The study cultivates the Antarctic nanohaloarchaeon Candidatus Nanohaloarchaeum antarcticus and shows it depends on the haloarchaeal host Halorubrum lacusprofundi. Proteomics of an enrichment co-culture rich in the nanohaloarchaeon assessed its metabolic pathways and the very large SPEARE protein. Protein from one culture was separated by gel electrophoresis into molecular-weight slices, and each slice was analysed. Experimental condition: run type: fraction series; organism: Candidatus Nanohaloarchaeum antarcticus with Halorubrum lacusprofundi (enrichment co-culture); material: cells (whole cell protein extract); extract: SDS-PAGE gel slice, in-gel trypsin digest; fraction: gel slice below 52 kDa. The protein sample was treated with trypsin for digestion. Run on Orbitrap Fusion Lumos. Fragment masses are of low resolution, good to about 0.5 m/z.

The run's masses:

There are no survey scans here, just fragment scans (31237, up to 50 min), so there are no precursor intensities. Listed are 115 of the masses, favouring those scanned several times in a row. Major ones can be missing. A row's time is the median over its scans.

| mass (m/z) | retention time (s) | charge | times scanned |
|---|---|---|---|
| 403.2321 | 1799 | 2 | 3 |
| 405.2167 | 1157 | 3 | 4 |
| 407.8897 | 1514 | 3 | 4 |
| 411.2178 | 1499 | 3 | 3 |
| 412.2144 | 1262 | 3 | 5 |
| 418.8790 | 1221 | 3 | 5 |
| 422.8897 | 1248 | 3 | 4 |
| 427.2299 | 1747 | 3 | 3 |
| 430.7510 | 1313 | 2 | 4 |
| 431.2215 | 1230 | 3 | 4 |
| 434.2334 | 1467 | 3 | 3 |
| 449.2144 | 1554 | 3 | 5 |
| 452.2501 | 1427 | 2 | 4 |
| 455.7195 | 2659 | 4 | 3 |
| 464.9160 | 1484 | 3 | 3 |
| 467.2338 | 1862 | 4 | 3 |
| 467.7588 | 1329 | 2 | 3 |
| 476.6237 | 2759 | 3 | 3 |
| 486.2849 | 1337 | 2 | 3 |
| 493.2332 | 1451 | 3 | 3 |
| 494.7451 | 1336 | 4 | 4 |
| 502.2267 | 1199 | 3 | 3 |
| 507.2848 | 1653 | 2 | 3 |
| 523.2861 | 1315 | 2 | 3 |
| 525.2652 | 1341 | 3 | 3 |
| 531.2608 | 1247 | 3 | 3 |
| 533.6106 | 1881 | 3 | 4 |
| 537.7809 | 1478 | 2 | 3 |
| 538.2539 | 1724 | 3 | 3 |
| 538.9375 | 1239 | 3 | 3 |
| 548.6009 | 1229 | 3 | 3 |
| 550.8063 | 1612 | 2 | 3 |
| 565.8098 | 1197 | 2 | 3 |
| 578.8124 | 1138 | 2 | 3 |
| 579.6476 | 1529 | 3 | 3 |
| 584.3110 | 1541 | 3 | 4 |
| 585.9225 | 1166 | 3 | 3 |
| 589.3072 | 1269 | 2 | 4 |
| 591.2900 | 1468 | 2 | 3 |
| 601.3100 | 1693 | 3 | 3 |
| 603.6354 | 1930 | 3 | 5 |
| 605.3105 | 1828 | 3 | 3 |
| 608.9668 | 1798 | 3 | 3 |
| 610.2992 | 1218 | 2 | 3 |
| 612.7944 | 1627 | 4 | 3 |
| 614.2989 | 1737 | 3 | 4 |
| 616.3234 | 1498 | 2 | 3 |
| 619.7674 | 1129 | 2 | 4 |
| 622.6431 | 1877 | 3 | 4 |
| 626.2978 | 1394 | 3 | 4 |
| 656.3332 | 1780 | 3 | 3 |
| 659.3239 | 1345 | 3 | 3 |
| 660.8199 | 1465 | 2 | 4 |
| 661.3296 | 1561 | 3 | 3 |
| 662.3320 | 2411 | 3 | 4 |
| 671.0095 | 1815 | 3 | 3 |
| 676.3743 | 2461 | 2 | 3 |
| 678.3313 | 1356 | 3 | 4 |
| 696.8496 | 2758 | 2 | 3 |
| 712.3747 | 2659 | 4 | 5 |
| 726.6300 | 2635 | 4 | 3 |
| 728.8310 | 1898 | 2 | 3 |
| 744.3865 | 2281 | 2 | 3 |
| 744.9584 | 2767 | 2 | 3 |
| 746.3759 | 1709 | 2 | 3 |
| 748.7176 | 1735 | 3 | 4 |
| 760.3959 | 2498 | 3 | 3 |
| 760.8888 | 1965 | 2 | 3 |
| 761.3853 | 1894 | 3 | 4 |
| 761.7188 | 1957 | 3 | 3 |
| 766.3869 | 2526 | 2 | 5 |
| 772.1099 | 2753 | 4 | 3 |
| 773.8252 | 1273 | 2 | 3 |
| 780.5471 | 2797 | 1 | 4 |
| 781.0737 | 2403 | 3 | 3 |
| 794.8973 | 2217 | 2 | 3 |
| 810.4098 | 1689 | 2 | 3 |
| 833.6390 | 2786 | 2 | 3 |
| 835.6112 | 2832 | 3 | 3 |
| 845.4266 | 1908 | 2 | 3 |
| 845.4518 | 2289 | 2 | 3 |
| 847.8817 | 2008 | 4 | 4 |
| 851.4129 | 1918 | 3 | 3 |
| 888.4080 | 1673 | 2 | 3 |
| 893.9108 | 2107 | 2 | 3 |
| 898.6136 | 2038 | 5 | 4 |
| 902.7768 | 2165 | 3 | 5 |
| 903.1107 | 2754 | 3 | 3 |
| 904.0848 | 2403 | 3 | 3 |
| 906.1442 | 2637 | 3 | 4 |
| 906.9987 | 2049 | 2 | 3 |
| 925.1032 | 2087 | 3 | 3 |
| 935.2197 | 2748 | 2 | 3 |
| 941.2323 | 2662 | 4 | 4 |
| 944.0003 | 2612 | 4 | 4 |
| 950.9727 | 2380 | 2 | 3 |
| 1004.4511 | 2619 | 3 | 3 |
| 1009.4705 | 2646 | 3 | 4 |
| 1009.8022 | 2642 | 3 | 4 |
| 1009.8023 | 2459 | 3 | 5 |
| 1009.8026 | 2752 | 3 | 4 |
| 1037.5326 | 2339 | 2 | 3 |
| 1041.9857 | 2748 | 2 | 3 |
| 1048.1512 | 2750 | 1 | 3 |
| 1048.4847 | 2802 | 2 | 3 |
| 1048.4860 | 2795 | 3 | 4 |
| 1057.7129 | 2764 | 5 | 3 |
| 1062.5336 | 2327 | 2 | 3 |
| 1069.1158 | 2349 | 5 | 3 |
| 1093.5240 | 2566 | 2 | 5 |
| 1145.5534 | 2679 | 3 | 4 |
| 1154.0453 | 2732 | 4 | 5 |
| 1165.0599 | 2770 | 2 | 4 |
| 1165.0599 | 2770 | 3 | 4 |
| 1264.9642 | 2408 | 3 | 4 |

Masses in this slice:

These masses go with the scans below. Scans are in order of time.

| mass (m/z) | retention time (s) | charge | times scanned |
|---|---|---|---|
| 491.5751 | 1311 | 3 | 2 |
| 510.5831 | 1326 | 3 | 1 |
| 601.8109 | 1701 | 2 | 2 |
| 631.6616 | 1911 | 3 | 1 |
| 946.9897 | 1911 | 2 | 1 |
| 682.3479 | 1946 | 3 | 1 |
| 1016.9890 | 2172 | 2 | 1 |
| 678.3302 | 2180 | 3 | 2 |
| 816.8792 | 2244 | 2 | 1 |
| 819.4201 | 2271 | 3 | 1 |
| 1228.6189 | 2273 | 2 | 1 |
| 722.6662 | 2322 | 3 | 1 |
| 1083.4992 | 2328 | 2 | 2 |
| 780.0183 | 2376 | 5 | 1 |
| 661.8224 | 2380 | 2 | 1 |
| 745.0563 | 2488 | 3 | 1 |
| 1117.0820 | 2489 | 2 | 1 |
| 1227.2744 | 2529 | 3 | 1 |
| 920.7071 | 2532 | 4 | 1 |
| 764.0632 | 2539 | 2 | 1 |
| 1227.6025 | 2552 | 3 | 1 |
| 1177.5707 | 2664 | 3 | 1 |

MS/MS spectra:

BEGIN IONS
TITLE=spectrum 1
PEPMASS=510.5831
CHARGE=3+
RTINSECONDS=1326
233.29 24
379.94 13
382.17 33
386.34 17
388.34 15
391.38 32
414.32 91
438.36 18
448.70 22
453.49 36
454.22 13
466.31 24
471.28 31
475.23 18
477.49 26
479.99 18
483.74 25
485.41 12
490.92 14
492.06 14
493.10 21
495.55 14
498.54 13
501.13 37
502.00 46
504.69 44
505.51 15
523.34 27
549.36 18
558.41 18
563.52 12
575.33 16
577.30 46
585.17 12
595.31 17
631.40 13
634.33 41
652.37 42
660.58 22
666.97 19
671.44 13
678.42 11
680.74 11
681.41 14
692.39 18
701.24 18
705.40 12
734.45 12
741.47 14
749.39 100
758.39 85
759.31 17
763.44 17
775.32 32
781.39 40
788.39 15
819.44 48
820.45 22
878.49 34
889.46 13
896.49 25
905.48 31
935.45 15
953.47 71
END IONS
First choice: RGSLYGDEE[Carbamidomethyl]YRK 50%; alternatively RGSLYGDE[Carbamidomethyl]EYRK 25%
Peak annotations, taking the likeliest candidate: 749.39 is b7+ | 414.32 is b4+ | 953.47 is y7+ | 577.30 is b5+ | 504.69 is precursor-H2O+++ | 652.37 is y4+ | 634.33 is b6+ | 781.39 is y5+ | 878.49 is b8+ | 391.38 is y5++ | 477.49 is y7++ | 896.49 is y6+ | 466.31 is y3+ | 448.70 is y6++ | 692.39 is b11++ | 549.36 is a5+ | 763.44 is y5-H2O+

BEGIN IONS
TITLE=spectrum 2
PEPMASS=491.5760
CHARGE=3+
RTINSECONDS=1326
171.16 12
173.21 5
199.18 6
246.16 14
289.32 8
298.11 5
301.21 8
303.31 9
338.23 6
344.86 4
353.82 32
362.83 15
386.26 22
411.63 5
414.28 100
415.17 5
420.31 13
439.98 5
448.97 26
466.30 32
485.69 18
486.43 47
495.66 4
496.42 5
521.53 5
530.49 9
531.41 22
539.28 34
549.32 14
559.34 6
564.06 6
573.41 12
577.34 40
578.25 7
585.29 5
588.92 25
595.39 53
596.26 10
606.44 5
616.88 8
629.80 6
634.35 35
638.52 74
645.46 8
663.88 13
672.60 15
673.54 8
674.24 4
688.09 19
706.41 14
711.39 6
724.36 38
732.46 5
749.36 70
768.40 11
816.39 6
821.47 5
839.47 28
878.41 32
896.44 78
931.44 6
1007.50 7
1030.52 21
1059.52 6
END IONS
First choice: RGSLYGDEEYRK 99%
Peak annotations: 414.28 is b4+ | 896.44 is y7+ | 749.36 is b7+ | 595.39 is y4+ | 577.34 is b5+ | 724.36 is y5+ | 634.35 is b6+ | 466.30 is y3+ | 353.82 is y8+++ | 878.41 is b8+ | 839.47 is y6+ | 448.97 is y7++ | 386.26 is a4+ | 485.69 is precursor-H2O+++ | 362.83 is y5++ | 549.32 is a5+ | 706.41 is y5-H2O+ | 663.88 is b11++ | 420.31 is y6++ | 596.26 is y4+ M+1 | 303.31 is y2+ | 530.49 is y8++ | 289.32 is b5++ | 301.21 is b3+ | 1007.50 is b9+ | 578.25 is b5+ M+1 | 559.34 is b5-H2O+ | 1059.52 is y8+ | 415.17 is b4+ M+1

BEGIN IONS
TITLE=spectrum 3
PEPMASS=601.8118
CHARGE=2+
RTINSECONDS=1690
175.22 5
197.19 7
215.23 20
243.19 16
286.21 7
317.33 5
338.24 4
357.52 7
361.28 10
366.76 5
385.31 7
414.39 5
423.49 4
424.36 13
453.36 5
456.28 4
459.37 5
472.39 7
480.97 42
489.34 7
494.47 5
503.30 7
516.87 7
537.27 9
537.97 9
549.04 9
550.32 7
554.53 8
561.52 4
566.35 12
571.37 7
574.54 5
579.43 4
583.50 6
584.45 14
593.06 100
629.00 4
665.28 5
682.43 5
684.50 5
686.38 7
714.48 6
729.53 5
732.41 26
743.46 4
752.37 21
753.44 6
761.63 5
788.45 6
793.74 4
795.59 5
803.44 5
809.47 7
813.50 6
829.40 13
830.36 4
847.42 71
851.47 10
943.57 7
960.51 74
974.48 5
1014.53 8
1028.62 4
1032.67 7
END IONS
First choice: ELLDENKWR 99%
Peak annotations: 593.06 is precursor-H2O++ | 960.51 is y7+ | 847.42 is y6+ | 480.97 is y7++ | 732.41 is y5+ | 215.23 is a2+ | 243.19 is b2+ | 829.40 is y6-H2O+ | 424.36 is y6++ | 361.28 is y2+ | 537.27 is y8++ | 943.57 is y7-NH3+ | 489.34 is y3+ | 686.38 is a6+ | 366.76 is y5++ | 175.22 is y1+ | 453.36 is b4-H2O+ | 1028.62 is b8+ | 338.24 is b3-H2O+

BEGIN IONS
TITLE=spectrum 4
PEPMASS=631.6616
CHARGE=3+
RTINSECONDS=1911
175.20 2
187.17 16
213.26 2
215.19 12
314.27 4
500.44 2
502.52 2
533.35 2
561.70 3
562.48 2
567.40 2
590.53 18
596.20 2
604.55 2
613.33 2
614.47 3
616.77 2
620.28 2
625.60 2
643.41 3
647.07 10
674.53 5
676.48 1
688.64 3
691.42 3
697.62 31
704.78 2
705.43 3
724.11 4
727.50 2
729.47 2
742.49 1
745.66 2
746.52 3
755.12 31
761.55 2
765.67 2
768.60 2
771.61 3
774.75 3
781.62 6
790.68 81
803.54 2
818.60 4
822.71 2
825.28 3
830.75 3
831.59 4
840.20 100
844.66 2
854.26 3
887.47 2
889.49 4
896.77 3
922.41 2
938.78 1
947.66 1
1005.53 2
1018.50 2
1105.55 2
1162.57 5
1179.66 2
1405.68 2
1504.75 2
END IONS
First choice: TLVADTLGGTEEVRFER 99%
Peak annotations: 840.20 is y15++ | 790.68 is y14++ | 755.12 is y13++ | 697.62 is y12++ | 590.53 is y10++ | 187.17 is a2+ | 215.19 is b2+ | 647.07 is y11++ | 781.62 is y14-H2O++ | 1162.57 is y10-NH3+ | 314.27 is b3+ | 818.60 is y6-NH3+ | 771.61 is b8+ | 561.70 is y9++ | 896.77 is y16++ | 175.20 is y1+ | 1179.66 is y10+

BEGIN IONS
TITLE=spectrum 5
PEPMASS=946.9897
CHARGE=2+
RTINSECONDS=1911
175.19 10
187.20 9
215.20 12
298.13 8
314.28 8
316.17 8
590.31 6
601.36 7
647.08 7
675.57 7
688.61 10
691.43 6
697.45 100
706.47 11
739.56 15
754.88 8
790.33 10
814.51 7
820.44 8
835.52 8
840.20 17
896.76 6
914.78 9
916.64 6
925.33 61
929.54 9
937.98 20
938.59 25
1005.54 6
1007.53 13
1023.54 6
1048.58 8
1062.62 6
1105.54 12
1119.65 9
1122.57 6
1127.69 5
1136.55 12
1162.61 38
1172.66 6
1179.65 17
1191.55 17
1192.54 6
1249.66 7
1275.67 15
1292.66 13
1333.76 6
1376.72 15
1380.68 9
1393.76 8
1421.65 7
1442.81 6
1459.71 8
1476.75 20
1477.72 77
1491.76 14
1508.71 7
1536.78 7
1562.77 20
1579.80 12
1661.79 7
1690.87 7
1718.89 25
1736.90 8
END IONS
Same neutral mass as scan 4, in a different charge state and at about the same time. Recurring here: that scan's y1+, y10+, y11++, y12++, y13++, y14++, y15++ and y16++.
First choice: TLVADTLGGTEEVRFER 99%
Peak annotations: 697.45 is y12++ | 1162.61 is y10-NH3+ | 1718.89 is b16+ | 1562.77 is y14-NH3+ | 937.98 is precursor-H2O++ | 1179.65 is y10+ | 840.20 is y15++ | 1275.67 is y11-NH3+ | 1376.72 is y12-NH3+ | 1491.76 is y13-NH3+ | 1292.66 is y11+ | 1105.54 is y9-NH3+ | 1579.80 is y14+ | 215.20 is b2+ | 706.47 is y5+ | 790.33 is y14++ | 175.19 is y1+ | 187.20 is a2+ | 929.54 is b10+ | 1393.76 is y12+ | 754.88 is y13++ | 314.28 is b3+ | 1048.58 is y8-NH3+ | 835.52 is y6+ | 1690.87 is a16+ | 1661.79 is y15-NH3+ | 1508.71 is y13+ | 601.36 is b6+ | 647.08 is y11++ | 896.76 is y16++ | 1442.81 is b14+ | 1122.57 is y9+

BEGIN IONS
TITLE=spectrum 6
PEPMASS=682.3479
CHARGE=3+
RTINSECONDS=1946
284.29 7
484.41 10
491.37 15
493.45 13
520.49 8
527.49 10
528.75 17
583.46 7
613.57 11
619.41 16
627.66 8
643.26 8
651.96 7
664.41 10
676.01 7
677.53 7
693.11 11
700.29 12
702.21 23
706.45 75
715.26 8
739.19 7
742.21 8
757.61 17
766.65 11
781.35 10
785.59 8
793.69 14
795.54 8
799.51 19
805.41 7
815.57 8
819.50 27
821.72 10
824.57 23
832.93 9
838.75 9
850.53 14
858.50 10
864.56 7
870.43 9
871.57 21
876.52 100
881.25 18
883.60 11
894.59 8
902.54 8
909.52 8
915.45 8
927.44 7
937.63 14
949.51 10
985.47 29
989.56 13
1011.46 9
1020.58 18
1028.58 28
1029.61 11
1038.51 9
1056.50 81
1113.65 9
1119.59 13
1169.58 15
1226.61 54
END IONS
First choice: GFTQHEVADALGISQSAVSK 99%
Peak annotations: 876.52 is y9+ | 1056.50 is b10+ | 706.45 is y7+ | 1226.61 is b12+ | 985.47 is b9+ | 819.50 is y8+ | 799.51 is b7+ | 528.75 is b10++ | 619.41 is y6+ | 1169.58 is b11+ | 491.37 is y5+ | 989.56 is y10+ | 493.45 is b9++ | 700.29 is b6+ | 781.35 is b7-H2O+ | 821.72 is b16++ | 858.50 is y9-H2O+ | 664.41 is y14-H2O++ | 1038.51 is b10-H2O+ | 870.43 is b8+

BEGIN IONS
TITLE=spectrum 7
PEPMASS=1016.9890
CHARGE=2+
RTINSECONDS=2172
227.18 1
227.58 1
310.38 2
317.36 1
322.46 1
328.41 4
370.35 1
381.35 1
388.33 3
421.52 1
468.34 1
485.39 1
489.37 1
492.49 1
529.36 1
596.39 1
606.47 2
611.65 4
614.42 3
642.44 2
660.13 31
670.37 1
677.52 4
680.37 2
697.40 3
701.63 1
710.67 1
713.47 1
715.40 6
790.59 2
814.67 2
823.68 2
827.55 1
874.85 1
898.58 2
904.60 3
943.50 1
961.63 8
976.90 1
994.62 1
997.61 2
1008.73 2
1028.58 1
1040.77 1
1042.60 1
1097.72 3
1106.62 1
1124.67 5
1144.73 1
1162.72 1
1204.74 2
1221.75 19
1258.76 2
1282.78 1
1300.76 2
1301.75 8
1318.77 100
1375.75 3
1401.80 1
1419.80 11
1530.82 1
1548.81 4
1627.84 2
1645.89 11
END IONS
First choice: ASNDPETPPYGNIANAVFR 99%
Peak annotations: 1318.77 is y12+ | 660.13 is y12++ | 1221.75 is y11+ | 1645.89 is y15+ | 1419.80 is y13+ | 961.63 is y9+ | 1301.75 is y12-NH3+ | 715.40 is b7+ | 1124.67 is y10+ | 677.52 is y6+ | 611.65 is y11++ | 1548.81 is y14+ | 697.40 is b7-H2O+ | 388.33 is b4+ | 904.60 is y8+ | 614.42 is b6+ | 790.59 is y7+ | 606.47 is y5+

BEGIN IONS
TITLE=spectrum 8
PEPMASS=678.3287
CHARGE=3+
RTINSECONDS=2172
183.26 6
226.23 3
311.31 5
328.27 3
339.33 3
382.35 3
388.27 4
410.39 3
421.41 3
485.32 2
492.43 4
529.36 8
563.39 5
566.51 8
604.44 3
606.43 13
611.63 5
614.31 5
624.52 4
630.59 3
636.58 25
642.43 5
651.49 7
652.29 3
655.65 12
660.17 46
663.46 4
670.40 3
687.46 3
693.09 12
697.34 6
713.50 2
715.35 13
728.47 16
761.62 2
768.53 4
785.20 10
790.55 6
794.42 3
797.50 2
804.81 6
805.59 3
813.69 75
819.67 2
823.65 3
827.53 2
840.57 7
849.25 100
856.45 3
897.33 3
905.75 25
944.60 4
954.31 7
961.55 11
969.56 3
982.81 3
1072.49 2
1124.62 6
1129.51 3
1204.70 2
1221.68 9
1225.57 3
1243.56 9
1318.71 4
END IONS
Same neutral mass as scan 7, in a different charge state and at about the same time. The peaks in common include scan 7's b7+, y5+, y7+, y9+, y10+, y11+, y12+ and y12++.
First choice: ASNDPETPPYGNIANAVFR 99%
Peak annotations: 660.17 is y12++ | 715.35 is b7+ | 606.43 is y5+ | 961.55 is y9+ | 1221.68 is y11+ | 1243.56 is b12+ | 1124.62 is y10+ | 790.55 is y7+ | 697.34 is b7-H2O+ | 614.31 is b6+ | 388.27 is b4+ | 1318.71 is y12+ | 492.43 is y4+ | 1129.51 is b11+ | 339.33 is y6++ | 794.42 is b8-H2O+ | 421.41 is y3+ | 823.65 is y15++ | 856.45 is b17++ | 1225.57 is b12-H2O+ | 1072.49 is b10+ | 1204.70 is y11-NH3+ | 485.32 is b5+

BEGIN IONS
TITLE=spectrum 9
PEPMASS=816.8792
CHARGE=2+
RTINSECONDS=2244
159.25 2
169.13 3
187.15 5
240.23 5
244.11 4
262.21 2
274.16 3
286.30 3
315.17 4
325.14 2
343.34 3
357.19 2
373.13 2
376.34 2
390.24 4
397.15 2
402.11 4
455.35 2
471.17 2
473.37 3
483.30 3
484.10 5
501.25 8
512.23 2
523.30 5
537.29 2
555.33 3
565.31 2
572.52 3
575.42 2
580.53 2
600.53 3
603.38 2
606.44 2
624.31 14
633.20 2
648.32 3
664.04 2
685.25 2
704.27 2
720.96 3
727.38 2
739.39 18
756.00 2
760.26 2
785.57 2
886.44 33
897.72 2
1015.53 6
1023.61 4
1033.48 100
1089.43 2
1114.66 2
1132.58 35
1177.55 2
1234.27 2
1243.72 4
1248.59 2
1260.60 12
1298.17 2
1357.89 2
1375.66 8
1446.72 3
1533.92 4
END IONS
First choice: VSADQVFFDTFNSR 90%
Peak annotations: 1033.48 is y8+ | 1132.58 is y9+ | 886.44 is y7+ | 739.39 is y6+ | 624.31 is y5+ | 1260.60 is y10+ | 501.25 is b5+ | 1375.66 is y11+ | 1015.53 is y8-H2O+ | 187.15 is b2+ | 240.23 is b3-H2O+ | 484.10 is b5-NH3+ | 523.30 is y4+ | 1243.72 is y10-NH3+ | 244.11 is y2-H2O+ | 473.37 is a5+ | 1446.72 is y12+ | 483.30 is b5-H2O+ | 169.13 is b2-H2O+ | 262.21 is y2+

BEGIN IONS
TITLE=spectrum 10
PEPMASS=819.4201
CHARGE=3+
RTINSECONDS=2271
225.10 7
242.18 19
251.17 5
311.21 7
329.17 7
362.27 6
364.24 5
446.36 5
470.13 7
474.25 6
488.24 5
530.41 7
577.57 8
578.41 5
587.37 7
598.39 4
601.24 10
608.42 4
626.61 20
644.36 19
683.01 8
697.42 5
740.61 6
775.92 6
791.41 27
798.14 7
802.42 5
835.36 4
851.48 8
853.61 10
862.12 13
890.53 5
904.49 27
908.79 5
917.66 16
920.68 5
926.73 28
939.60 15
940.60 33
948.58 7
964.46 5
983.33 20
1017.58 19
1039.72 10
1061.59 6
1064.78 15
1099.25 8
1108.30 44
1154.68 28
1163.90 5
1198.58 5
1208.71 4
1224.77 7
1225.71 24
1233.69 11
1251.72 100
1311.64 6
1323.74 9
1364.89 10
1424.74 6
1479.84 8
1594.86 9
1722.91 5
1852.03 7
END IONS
First choice: LQSYIEQDDIPHLLFGGPAGTGK 99%
Peak annotations: 1251.72 is y13+ | 1108.30 is y21++ | 926.73 is y18++ or b16-H2O++ | 1154.68 is y12+ | 904.49 is y10+ | 791.41 is y9+ | 983.33 is y19++ | 626.61 is y13++ | 242.18 is b2+ | 644.36 is y8+ | 1017.58 is y11+ | 917.66 is y18-H2O++ | 1064.78 is y20++ | 862.12 is y17++ | 1233.69 is y13-H2O+ | 1364.89 is y14+ | 1594.86 is y16+ | 1099.25 is y21-H2O++ | 683.01 is y14++ | 1479.84 is y15+ | 798.14 is y16++ | 225.10 is b2-NH3+ | 311.21 is b3-H2O+ | 530.41 is y6+ | 329.17 is b3+ | 362.27 is y4+ | 474.25 is b4-H2O+ | 740.61 is y15++ | 1722.91 is y17+ | 964.46 is b17++

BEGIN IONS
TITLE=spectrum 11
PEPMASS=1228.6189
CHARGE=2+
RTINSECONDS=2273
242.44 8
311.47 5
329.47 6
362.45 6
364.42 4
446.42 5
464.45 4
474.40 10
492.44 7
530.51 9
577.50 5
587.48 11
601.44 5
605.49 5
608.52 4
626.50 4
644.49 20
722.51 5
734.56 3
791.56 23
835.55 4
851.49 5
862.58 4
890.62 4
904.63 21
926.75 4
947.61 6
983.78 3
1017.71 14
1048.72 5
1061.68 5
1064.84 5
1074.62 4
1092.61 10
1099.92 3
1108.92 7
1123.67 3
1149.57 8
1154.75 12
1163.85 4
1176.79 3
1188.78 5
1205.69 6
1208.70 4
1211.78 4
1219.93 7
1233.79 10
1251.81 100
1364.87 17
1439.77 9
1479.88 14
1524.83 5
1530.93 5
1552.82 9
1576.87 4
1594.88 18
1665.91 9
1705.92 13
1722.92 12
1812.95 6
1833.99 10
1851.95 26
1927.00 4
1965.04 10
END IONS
The same neutral mass as scan 10, in a different charge state and at about the same time. Recurring here: scan 10's y11+, y12+, y13+, y14+, y15+, y16+, y17+ and y20++.
First choice: LQSYIEQDDIPHLLFGGPAGTGK 90%
Peak annotations: 1251.81 is y13+ | 1851.95 is y18+ | 791.56 is y9+ | 904.63 is y10+ | 644.49 is y8+ | 1594.88 is y16+ | 1364.87 is y14+ | 1017.71 is y11+ | 1479.88 is y15+ | 1705.92 is y17-NH3+ | 1722.92 is y17+ | 1154.75 is y12+ | 587.48 is y7+ or b5-H2O+ | 474.40 is b4-H2O+ | 1965.04 is y19+ | 1833.99 is y18-H2O+ | 1092.61 is b9+ | 1233.79 is y13-H2O+ | 1552.82 is b13+ | 1439.77 is b12+ | 1665.91 is b14+ | 530.51 is y6+ | 242.44 is b2+ | 492.44 is b4+ | 1219.93 is precursor-H2O++ | 329.47 is b3+ | 362.45 is y4+ | 1812.95 is b15+ | 1205.69 is b10+ | 1064.84 is y20++ | 1524.83 is a13+ | 605.49 is b5+ | 577.50 is a5+ | 1188.78 is b10-NH3+ | 862.58 is b7+ | 464.45 is a4+ | 1074.62 is b9-H2O+ | 1927.00 is b17+ | 1576.87 is y16-H2O+ | 734.56 is b6+

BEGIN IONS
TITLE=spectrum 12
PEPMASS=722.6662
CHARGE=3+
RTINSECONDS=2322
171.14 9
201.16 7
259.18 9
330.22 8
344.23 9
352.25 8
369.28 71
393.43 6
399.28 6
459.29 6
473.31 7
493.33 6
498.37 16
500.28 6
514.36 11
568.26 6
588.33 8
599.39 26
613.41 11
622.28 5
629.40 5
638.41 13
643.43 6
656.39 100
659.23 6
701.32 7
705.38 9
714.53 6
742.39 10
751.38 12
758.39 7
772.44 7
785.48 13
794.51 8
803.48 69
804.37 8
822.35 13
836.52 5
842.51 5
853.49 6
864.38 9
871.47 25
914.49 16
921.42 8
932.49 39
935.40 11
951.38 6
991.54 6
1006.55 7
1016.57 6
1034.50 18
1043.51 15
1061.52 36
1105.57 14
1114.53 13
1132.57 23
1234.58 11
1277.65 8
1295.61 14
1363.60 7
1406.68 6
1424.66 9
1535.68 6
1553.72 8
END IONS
First choice: AVIDDVEEYAEEFGTEPPR 99%
Peak annotations: 656.39 is y6+ | 369.28 is y3+ | 803.48 is y7+ | 932.49 is y8+ | 1061.52 is y9+ | 599.39 is y5+ | 871.47 is b8+ | 1132.57 is y10+ | 1034.50 is b9+ | 498.37 is y4+ | 914.49 is y8-H2O+ | 1043.51 is y9-H2O+ | 1295.61 is y11+ | 1105.57 is b10+ | 1114.53 is y10-H2O+ | 785.48 is y7-H2O+ | 638.41 is y6-H2O+ | 613.41 is b6+ | 514.36 is b5+ | 1234.58 is b11+ | 742.39 is b7+ | 171.14 is b2+ | 1424.66 is y12+ | 804.37 is y7+ M+1 | 352.25 is y3-NH3+ | 1553.72 is y13+ | 1277.65 is y11-H2O+ | 1363.60 is b12+ | 1406.68 is y12-H2O+ | 853.49 is b8-H2O+ | 1535.68 is y13-H2O+ | 399.28 is b4+ | 1016.57 is b9-H2O+

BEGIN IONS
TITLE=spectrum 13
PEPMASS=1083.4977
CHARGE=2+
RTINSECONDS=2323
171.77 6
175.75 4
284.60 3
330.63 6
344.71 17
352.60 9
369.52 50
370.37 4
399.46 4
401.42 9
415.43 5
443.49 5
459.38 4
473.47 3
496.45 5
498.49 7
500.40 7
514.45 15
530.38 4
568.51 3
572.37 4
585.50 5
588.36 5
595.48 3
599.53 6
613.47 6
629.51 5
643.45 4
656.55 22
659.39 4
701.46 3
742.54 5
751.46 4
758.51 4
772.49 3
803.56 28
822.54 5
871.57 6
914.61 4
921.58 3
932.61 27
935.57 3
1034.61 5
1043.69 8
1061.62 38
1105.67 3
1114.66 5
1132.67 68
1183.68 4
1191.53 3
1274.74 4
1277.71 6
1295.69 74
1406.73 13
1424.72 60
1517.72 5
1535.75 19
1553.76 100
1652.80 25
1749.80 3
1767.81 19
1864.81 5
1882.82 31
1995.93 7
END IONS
The same neutral mass as scan 12, at another charge and at about the same time. Recurring here: that scan's y6+, y7+, y8+, y9+, y10+, y11+, y12+ and y13+.
First choice: AVIDDVEEYAEEFGTEPPR 99%
Peak annotations: 1553.76 is y13+ | 1295.69 is y11+ | 1132.67 is y10+ | 1424.72 is y12+ | 369.52 is y3+ | 1061.62 is y9+ | 1882.82 is y16+ | 803.56 is y7+ | 932.61 is y8+ | 1652.80 is y14+ | 656.55 is y6+ | 1767.81 is y15+ | 1535.75 is y13-H2O+ | 514.45 is b5+ | 1406.73 is y12-H2O+ | 1043.69 is y9-H2O+ | 498.49 is y4+ | 1995.93 is y17+ | 613.47 is b6+ | 871.57 is b8+ | 1277.71 is y11-H2O+ | 599.53 is y5+ | 742.54 is b7+ | 1864.81 is y16-H2O+ | 1114.66 is y10-H2O+ | 585.50 is a6+ | 496.45 is b5-H2O+ | 1034.61 is b9+ | 914.61 is y8-H2O+ | 370.37 is y3+ M+1 | 399.46 is b4+ | 1749.80 is y15-H2O+ | 1105.67 is b10+ | 595.48 is b6-H2O+

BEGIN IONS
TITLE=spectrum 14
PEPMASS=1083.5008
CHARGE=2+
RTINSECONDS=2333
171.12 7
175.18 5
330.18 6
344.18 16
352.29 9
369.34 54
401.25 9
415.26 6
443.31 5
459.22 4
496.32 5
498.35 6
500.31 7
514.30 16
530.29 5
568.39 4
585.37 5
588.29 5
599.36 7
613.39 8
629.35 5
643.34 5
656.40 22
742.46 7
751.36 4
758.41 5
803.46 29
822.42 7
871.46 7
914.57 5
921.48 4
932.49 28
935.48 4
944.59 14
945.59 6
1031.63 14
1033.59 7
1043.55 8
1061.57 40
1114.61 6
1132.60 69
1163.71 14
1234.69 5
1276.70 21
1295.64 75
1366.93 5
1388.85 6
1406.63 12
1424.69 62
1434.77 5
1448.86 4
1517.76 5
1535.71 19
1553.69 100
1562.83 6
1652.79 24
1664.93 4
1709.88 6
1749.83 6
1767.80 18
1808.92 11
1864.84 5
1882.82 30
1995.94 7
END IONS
Same precursor as scan 13 and at about the same time. The peaks in common include scan 13's y10+, y11+, y12+, y13+, y14+, y15+, y16+ and y17+.
First choice: AVIDDVEEYAEEFGTEPPR 99%
Peak annotations: 1553.69 is y13+ | 1295.64 is y11+ | 1132.60 is y10+ | 1424.69 is y12+ | 369.34 is y3+ | 1061.57 is y9+ | 1882.82 is y16+ | 803.46 is y7+ | 932.49 is y8+ | 1652.79 is y14+ | 656.40 is y6+ | 1535.71 is y13-H2O+ | 1767.80 is y15+ | 514.30 is b5+ | 1406.63 is y12-H2O+ | 352.29 is y3-NH3+ | 613.39 is b6+ | 1043.55 is y9-H2O+ | 871.46 is b8+ | 171.12 is b2+ | 1995.94 is y17+ | 599.36 is y5+ | 742.46 is b7+ | 1749.83 is y15-H2O+ | 498.35 is y4+ | 1114.61 is y10-H2O+ | 175.18 is y1+ | 585.37 is a6+ | 496.32 is b5-H2O+ | 1864.84 is y16-H2O+ | 914.57 is y8-H2O+ | 1234.69 is b11+

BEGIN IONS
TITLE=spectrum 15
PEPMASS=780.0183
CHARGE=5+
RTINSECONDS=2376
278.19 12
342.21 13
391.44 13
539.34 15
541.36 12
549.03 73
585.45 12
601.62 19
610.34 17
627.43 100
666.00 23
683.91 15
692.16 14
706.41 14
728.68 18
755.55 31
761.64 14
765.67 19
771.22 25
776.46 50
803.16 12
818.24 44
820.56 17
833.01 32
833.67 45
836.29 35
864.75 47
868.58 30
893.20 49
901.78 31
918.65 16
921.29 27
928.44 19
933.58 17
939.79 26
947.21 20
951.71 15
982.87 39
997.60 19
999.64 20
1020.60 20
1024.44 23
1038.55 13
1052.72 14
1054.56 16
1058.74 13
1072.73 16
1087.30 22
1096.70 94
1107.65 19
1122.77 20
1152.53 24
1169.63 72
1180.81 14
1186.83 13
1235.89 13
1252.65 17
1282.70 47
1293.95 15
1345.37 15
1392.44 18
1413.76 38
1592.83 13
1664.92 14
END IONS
First choice: QSLLDAPIIEKGEYQYFVHPISDGVPMLKPELLR 90%
Peak annotations: 627.43 is y5+ | 1096.70 is y9+ | 549.03 is y9++ | 776.46 is precursor-H2O^5 | 982.87 is y25+++ | 833.01 is y15++ | 755.55 is y6+ | 868.58 is y7+ | 939.79 is y24+++ | 1152.53 is y30+++ | 1024.44 is y18++ | 999.64 is y8+ | 1020.60 is y26+++ | 1107.65 is b19-H2O++ | 933.58 is b9-H2O+ | 820.56 is b8-H2O+ | 1252.65 is y11+ | 610.34 is b6-H2O+ or y5-NH3+ | 539.34 is b5-H2O+ | 1664.92 is y15+

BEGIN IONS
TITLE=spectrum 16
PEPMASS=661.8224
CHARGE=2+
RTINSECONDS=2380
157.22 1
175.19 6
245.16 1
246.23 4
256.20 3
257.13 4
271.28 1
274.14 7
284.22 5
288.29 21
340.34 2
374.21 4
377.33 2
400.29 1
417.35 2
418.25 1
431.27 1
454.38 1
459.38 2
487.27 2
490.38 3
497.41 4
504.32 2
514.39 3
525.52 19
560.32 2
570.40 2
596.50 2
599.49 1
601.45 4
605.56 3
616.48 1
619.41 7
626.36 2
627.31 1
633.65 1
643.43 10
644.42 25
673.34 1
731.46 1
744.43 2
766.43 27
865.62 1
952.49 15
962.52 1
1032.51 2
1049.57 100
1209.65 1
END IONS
First choice: LC[Carbamidomethyl]PWFEIAMR 99%
Peak annotations: 1049.57 is y8+ | 766.43 is y6+ | 288.29 is y2-H2O+ | 525.52 is y8++ | 952.49 is y7+ | 619.41 is y5+ | 274.14 is b2+ | 175.19 is y1+ | 601.45 is y5-H2O+ | 257.13 is b2-NH3+ | 246.23 is a2+ | 490.38 is y4+ | 605.56 is y9++ | 256.20 is b2-H2O+ | 596.50 is y9-H2O++ | 1032.51 is y8-NH3+

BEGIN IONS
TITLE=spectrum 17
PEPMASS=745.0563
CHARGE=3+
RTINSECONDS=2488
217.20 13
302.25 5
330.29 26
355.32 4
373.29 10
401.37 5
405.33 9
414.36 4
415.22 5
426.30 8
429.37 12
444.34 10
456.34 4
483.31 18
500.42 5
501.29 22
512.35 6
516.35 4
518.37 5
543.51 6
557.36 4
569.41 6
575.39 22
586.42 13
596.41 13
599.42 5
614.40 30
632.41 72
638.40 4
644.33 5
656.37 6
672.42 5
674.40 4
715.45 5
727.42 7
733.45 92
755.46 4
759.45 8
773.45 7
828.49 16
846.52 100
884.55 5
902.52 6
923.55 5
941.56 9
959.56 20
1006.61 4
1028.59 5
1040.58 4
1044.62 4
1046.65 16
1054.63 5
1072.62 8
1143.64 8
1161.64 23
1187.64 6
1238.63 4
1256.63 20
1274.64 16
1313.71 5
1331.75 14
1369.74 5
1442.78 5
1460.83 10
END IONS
First choice: SELVSTGVEGLDSILTGGITER 99%
Peak annotations: 846.52 is y8+ | 733.45 is y7+ | 632.41 is y6+ | 614.40 is y6-H2O+ | 330.29 is b3+ | 1161.64 is y11+ | 501.29 is y4-NH3+ | 575.39 is y5+ | 959.56 is b10+ or y9+ | 1256.63 is b13-H2O+ | 1274.64 is b13+ | 828.49 is y8-H2O+ | 1046.65 is y10+ | 1331.75 is y13+ | 217.20 is b2+ | 429.37 is b4+ | 1460.83 is y14+ | 941.56 is b10-H2O+ or y9-H2O+ | 405.33 is y3+ | 1143.64 is y11-H2O+ | 1072.62 is b11+ | 773.45 is b8+ | 902.52 is b9+ | 1187.64 is b12+ | 656.37 is b7-H2O+ | 518.37 is y4+ | 884.55 is b9-H2O+ | 1442.78 is y14-H2O+ | 1028.59 is y10-H2O+ | 1369.74 is b14-H2O+ | 500.42 is y4-H2O+ | 715.45 is y7-H2O+ | 302.25 is a3+ | 599.42 is b6-H2O+ | 1054.63 is b11-H2O+ | 557.36 is y5-H2O+ | 516.35 is b5+ | 755.46 is b8-H2O+ | 674.40 is b7+

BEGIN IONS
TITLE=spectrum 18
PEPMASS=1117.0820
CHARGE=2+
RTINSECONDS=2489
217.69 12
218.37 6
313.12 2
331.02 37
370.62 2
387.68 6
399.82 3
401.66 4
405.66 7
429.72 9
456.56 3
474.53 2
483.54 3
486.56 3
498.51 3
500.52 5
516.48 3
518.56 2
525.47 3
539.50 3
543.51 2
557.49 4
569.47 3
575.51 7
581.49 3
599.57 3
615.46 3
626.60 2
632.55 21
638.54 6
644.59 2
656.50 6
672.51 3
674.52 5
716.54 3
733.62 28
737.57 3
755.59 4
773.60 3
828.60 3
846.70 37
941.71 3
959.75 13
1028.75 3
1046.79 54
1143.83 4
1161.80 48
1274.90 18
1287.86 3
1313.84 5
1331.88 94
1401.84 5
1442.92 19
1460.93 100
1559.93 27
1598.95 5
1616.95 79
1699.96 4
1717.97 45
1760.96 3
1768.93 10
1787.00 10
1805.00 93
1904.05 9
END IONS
Same neutral mass as scan 17, in a different charge state and at about the same time. Shared peaks include scan 17's y5+, y6+, y7+, y8+, y10+, y11+, y13+ and y14+.
First choice: SELVSTGVEGLDSILTGGITER 99%
Peak annotations: 1460.93 is y14+ | 1331.88 is y13+ | 1805.00 is y18+ | 1616.95 is y16+ | 1046.79 is y10+ | 1161.80 is y11+ | 1717.97 is y17+ | 846.70 is y8+ | 733.62 is y7+ | 1559.93 is y15+ | 632.55 is y6+ | 1442.92 is y14-H2O+ | 1274.90 is y12+ | 959.75 is y9+ or b10+ | 1787.00 is y18-H2O+ | 1904.05 is y19+ | 575.51 is y5+ | 656.50 is b7-H2O+ | 1598.95 is y16-H2O+ | 674.52 is b7+ | 1313.84 is y13-H2O+ | 500.52 is y4-H2O+ | 1143.83 is y11-H2O+ | 557.49 is y5-H2O+ | 755.59 is b8-H2O+ | 773.60 is b8+ | 828.60 is y8-H2O+ | 516.48 is b5+ | 1028.75 is y10-H2O+ | 599.57 is b6-H2O+ | 498.51 is b5-H2O+ | 615.46 is y6-NH3+ | 716.54 is y7-NH3+ | 581.49 is y11++ | 518.56 is y4+

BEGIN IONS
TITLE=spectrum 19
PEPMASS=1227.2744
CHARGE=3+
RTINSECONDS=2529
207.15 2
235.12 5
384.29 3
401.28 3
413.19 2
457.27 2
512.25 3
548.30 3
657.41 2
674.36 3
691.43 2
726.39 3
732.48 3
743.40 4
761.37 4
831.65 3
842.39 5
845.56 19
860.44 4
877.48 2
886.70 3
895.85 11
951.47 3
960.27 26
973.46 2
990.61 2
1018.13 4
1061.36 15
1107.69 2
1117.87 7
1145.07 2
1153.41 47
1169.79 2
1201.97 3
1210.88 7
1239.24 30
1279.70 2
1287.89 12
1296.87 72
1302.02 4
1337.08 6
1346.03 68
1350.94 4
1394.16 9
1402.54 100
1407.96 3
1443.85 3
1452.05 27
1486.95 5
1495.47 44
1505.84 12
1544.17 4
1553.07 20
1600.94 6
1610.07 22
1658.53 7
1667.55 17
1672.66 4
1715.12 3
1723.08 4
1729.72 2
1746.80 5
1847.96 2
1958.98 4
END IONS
First choice: YALNNDSVLVNGDAISDEQRPIGMFDILAFPER 99%
Peak annotations: 1402.54 is y25++ | 1346.03 is y24++ | 1153.41 is y20++ | 1495.47 is y27++ | 1239.24 is y22++ | 1452.05 is y26++ | 960.27 is y16++ | 1610.07 is y29++ | 1553.07 is y28++ | 845.56 is y7+ | 1061.36 is y18++ | 1505.84 is y13+ | 895.85 is y15++ | 1394.16 is y25-NH3++ | 1117.87 is y19++ | 1210.88 is y21++ | 1600.94 is y29-H2O++ | 235.12 is b2+ | 860.44 is b8-NH3+ | 761.37 is b7-NH3+ | 831.65 is y14++ | 401.28 is y3+ | 674.36 is b6-NH3+ | 384.29 is y3-NH3+ | 548.30 is y4+ | 732.48 is y6+ | 990.61 is b9+ | 1107.69 is y9+ | 973.46 is b9-NH3+ | 207.15 is a2+ | 691.43 is b6+ | 877.48 is b8+

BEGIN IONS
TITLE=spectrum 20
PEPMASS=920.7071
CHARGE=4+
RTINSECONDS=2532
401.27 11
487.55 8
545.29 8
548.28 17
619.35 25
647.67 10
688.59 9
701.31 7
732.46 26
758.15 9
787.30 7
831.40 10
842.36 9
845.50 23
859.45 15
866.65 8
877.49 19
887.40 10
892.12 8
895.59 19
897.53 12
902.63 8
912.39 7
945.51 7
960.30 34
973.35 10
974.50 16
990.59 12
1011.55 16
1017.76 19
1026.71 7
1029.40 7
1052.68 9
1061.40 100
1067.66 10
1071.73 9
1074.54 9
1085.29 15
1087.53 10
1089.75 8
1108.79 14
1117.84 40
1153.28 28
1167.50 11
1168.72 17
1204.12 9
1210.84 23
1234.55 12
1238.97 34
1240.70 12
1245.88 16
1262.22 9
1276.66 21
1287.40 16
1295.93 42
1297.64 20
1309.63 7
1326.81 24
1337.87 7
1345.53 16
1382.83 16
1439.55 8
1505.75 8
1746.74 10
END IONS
The same neutral mass as scan 19, in a different charge state and at about the same time. Recurring here: scan 19's y15++, y16++, y18++, y19++, y20++, y21++, y22++ and y24++.
First choice: YALNNDSVLVNGDAISDEQRPIGMFDILAFPER 99%
Peak annotations: 1061.40 is y18++ | 1295.93 is y23++ or y11+ | 1117.84 is y19++ | 1238.97 is y22++ | 960.30 is y16++ | 1153.28 is y20++ | 732.46 is y6+ | 619.35 is y5+ | 845.50 is y7+ | 1210.84 is y21++ | 895.59 is y15++ | 1017.76 is y17++ | 877.49 is b8+ | 548.28 is y4+ | 1287.40 is b24++ or y23-H2O++ | 1345.53 is y24++ | 859.45 is b8-H2O+ | 1108.79 is y19-H2O++ | 990.59 is b9+ | 897.53 is y24+++ | 401.27 is y3+ | 831.40 is y14++ | 688.59 is b13++ | 1505.75 is y13+

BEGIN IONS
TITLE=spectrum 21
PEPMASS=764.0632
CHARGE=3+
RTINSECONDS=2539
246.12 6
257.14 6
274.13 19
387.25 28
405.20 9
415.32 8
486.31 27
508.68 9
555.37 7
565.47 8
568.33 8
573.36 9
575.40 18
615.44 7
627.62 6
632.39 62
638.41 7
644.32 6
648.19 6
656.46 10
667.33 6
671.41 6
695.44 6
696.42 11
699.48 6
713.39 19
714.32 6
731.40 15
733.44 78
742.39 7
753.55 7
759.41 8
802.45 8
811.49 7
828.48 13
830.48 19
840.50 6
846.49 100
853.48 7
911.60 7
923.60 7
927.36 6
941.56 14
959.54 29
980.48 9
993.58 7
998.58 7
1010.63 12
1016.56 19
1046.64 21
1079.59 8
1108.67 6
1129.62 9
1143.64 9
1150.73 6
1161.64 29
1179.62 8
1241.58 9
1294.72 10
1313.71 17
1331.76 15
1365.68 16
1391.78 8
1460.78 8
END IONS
Against scan 18, this peptide measures about 57.02 Da heavier. The peaks in common include scan 18's y5+, y6+, y7+, y8+, y10+, y11+ and y14+. Shifted by that mass: that scan's b5+ to 573.36, b7+ to 731.40, b8+ to 830.48.
First choice: [Carbamidomethyl]-SELVSTGVEGLDSILTGGITER 70%
Peak annotations: 846.49 is y8+ | 733.44 is y7+ | 632.39 is y6+ | 959.54 is b9+ or y9+ | 1161.64 is y11+ | 387.25 is b3+ | 486.31 is b4+ | 1046.64 is y10+ | 830.48 is b8+ | 274.13 is b2+ | 1016.56 is b10+ | 713.39 is b7-H2O+ | 575.40 is y5+ | 1313.71 is b13-H2O+ or y13-H2O+ | 731.40 is b7+ | 1331.76 is y13+ or b13+ | 941.56 is y9-H2O+ or b9-H2O+ | 828.48 is y8-H2O+ | 656.46 is b6-H2O+ | 405.20 is y3+ | 1143.64 is y11-H2O+ | 573.36 is b5+ | 1129.62 is b11+ | 1460.78 is y14+ | 565.47 is b11++ | 802.45 is a8+ | 555.37 is b5-H2O+ | 998.58 is b10-H2O+ | 615.44 is y6-NH3+ | 714.32 is b7-H2O+ M+1 | 246.12 is a2+

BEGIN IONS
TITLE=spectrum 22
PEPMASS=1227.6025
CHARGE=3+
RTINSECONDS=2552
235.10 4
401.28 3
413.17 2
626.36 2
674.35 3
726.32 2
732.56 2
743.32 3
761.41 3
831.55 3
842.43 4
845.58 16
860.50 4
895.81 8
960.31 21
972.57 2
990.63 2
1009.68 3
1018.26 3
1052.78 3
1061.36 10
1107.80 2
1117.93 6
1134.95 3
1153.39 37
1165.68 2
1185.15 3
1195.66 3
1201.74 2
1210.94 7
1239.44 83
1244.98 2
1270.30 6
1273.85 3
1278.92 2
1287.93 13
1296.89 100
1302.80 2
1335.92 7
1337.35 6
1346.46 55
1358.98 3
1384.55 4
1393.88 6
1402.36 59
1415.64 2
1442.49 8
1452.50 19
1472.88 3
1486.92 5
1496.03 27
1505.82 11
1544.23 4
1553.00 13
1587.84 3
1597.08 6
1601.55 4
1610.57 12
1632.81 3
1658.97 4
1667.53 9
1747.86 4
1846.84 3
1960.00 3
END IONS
Compared with scan 19, this peptide measures about 0.98 Da heavier. The peaks in common include scan 19's y14++, y18++, y20++, y22++, y24++, y25++, y26++ and y28++.
First choice: YALNNDSVLVNGDAISDEQ[Deamidated]RPIGMFDILAFPER 55%; alternatively YALNNDSVLVN[Deamidated]GDAISDEQRPIGMFDILAFPER 30%
Peak annotations, taking the likeliest candidate: 1296.89 is y23++ | 1239.44 is y22++ | 1402.36 is y25++ | 1346.46 is y24++ | 1153.39 is y20++ | 1496.03 is y27++ | 960.31 is y8+ or y16++ | 1452.50 is y26++ | 845.58 is y7+ | 1287.93 is b24++ or y23-H2O++ | 1553.00 is y28++ | 1610.57 is y29++ | 1505.82 is y13+ | 1061.36 is y18++ | 1667.53 is y30++ | 1393.88 is y25-H2O++ | 1337.35 is y24-H2O++ | 1486.92 is y27-H2O++ | 860.50 is b8-NH3+ | 235.10 is b2+ | 674.35 is b6-NH3+ | 831.55 is y14++ | 401.28 is y3+ | 761.41 is b7-NH3+ | 1018.26 is y17++ | 990.63 is b9+ | 972.57 is b9-H2O+ | 1107.80 is y9+ | 732.56 is y6+

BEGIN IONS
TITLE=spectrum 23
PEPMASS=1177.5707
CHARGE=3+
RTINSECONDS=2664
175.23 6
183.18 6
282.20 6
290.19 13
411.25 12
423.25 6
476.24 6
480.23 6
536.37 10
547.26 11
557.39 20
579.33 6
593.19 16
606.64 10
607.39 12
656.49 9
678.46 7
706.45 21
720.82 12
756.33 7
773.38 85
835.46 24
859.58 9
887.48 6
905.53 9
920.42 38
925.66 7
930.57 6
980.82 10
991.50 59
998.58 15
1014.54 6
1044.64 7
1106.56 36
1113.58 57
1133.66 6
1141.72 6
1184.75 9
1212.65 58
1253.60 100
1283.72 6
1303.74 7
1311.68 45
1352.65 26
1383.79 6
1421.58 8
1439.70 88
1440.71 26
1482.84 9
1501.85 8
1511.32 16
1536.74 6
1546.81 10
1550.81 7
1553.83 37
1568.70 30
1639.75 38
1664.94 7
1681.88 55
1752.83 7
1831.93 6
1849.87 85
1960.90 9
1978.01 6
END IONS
First choice: VAHDLGIEYDVVEIQPIAESVFDAFPEAADDR 99%
Peak annotations: 1253.60 is y11+ | 1439.70 is y13+ | 773.38 is y7+ | 1849.87 is y17+ | 991.50 is y9+ | 1212.65 is b11+ | 1113.58 is b10+ | 1681.88 is b15+ | 1311.68 is b12+ | 1639.75 is y15+ | 920.42 is y8+ | 1553.83 is b14+ | 1106.56 is y10+ | 1568.70 is y14+ | 1352.65 is y12+ | 835.46 is b8+ | 706.45 is b7+ | 557.39 is b10++ | 998.58 is b9+ | 290.19 is y2+ | 720.82 is b13++ or y13++ | 547.26 is y5+ | 980.82 is y18-H2O++ or y18-NH3++ | 536.37 is b5+ | 606.64 is b11++ | 656.49 is b12++ | 1960.90 is y18-NH3+ | 1421.58 is y13-H2O+ | 1550.81 is y14-H2O+ | 925.66 is y17++ | 678.46 is a7+ | 1752.83 is y16+ | 1664.94 is b15-NH3+ | 756.33 is y7-NH3+ | 1978.01 is y18+ | 1283.72 is a12+ | 423.25 is b4+ | 1831.93 is y17-H2O+ | 476.24 is y4+ | 175.23 is y1+

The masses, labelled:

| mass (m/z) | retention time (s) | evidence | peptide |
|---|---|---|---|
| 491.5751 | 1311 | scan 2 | RGSLYGDEEYRK |
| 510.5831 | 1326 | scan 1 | RGSLYGDEE[Carbamidomethyl]YRK (only a guess) |
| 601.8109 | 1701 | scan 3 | ELLDENKWR |
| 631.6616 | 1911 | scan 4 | TLVADTLGGTEEVRFER |
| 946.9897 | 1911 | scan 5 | TLVADTLGGTEEVRFER |
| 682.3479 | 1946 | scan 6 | GFTQHEVADALGISQSAVSK |
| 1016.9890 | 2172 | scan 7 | ASNDPETPPYGNIANAVFR |
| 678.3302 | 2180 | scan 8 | ASNDPETPPYGNIANAVFR |
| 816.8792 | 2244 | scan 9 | VSADQVFFDTFNSR |
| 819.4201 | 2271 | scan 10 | LQSYIEQDDIPHLLFGGPAGTGK |
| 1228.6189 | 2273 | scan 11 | LQSYIEQDDIPHLLFGGPAGTGK |
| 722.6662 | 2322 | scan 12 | AVIDDVEEYAEEFGTEPPR |
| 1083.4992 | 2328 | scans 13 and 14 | AVIDDVEEYAEEFGTEPPR |
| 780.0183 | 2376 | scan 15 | QSLLDAPIIEKGEYQYFVHPISDGVPMLKPELLR |
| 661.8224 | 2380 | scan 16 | LC[Carbamidomethyl]PWFEIAMR |
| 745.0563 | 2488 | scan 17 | SELVSTGVEGLDSILTGGITER |
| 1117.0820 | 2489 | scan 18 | SELVSTGVEGLDSILTGGITER |
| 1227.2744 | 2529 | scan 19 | YALNNDSVLVNGDAISDEQRPIGMFDILAFPER |
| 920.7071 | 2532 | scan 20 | YALNNDSVLVNGDAISDEQRPIGMFDILAFPER |
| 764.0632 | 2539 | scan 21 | [Carbamidomethyl]-SELVSTGVEGLDSILTGGITER (uncertain) |
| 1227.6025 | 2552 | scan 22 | YALNNDSVLVNGDAISDEQ[Deamidated]RPIGMFDILAFPER (site uncertain) |
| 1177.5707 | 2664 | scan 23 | VAHDLGIEYDVVEIQPIAESVFDAFPEAADDR |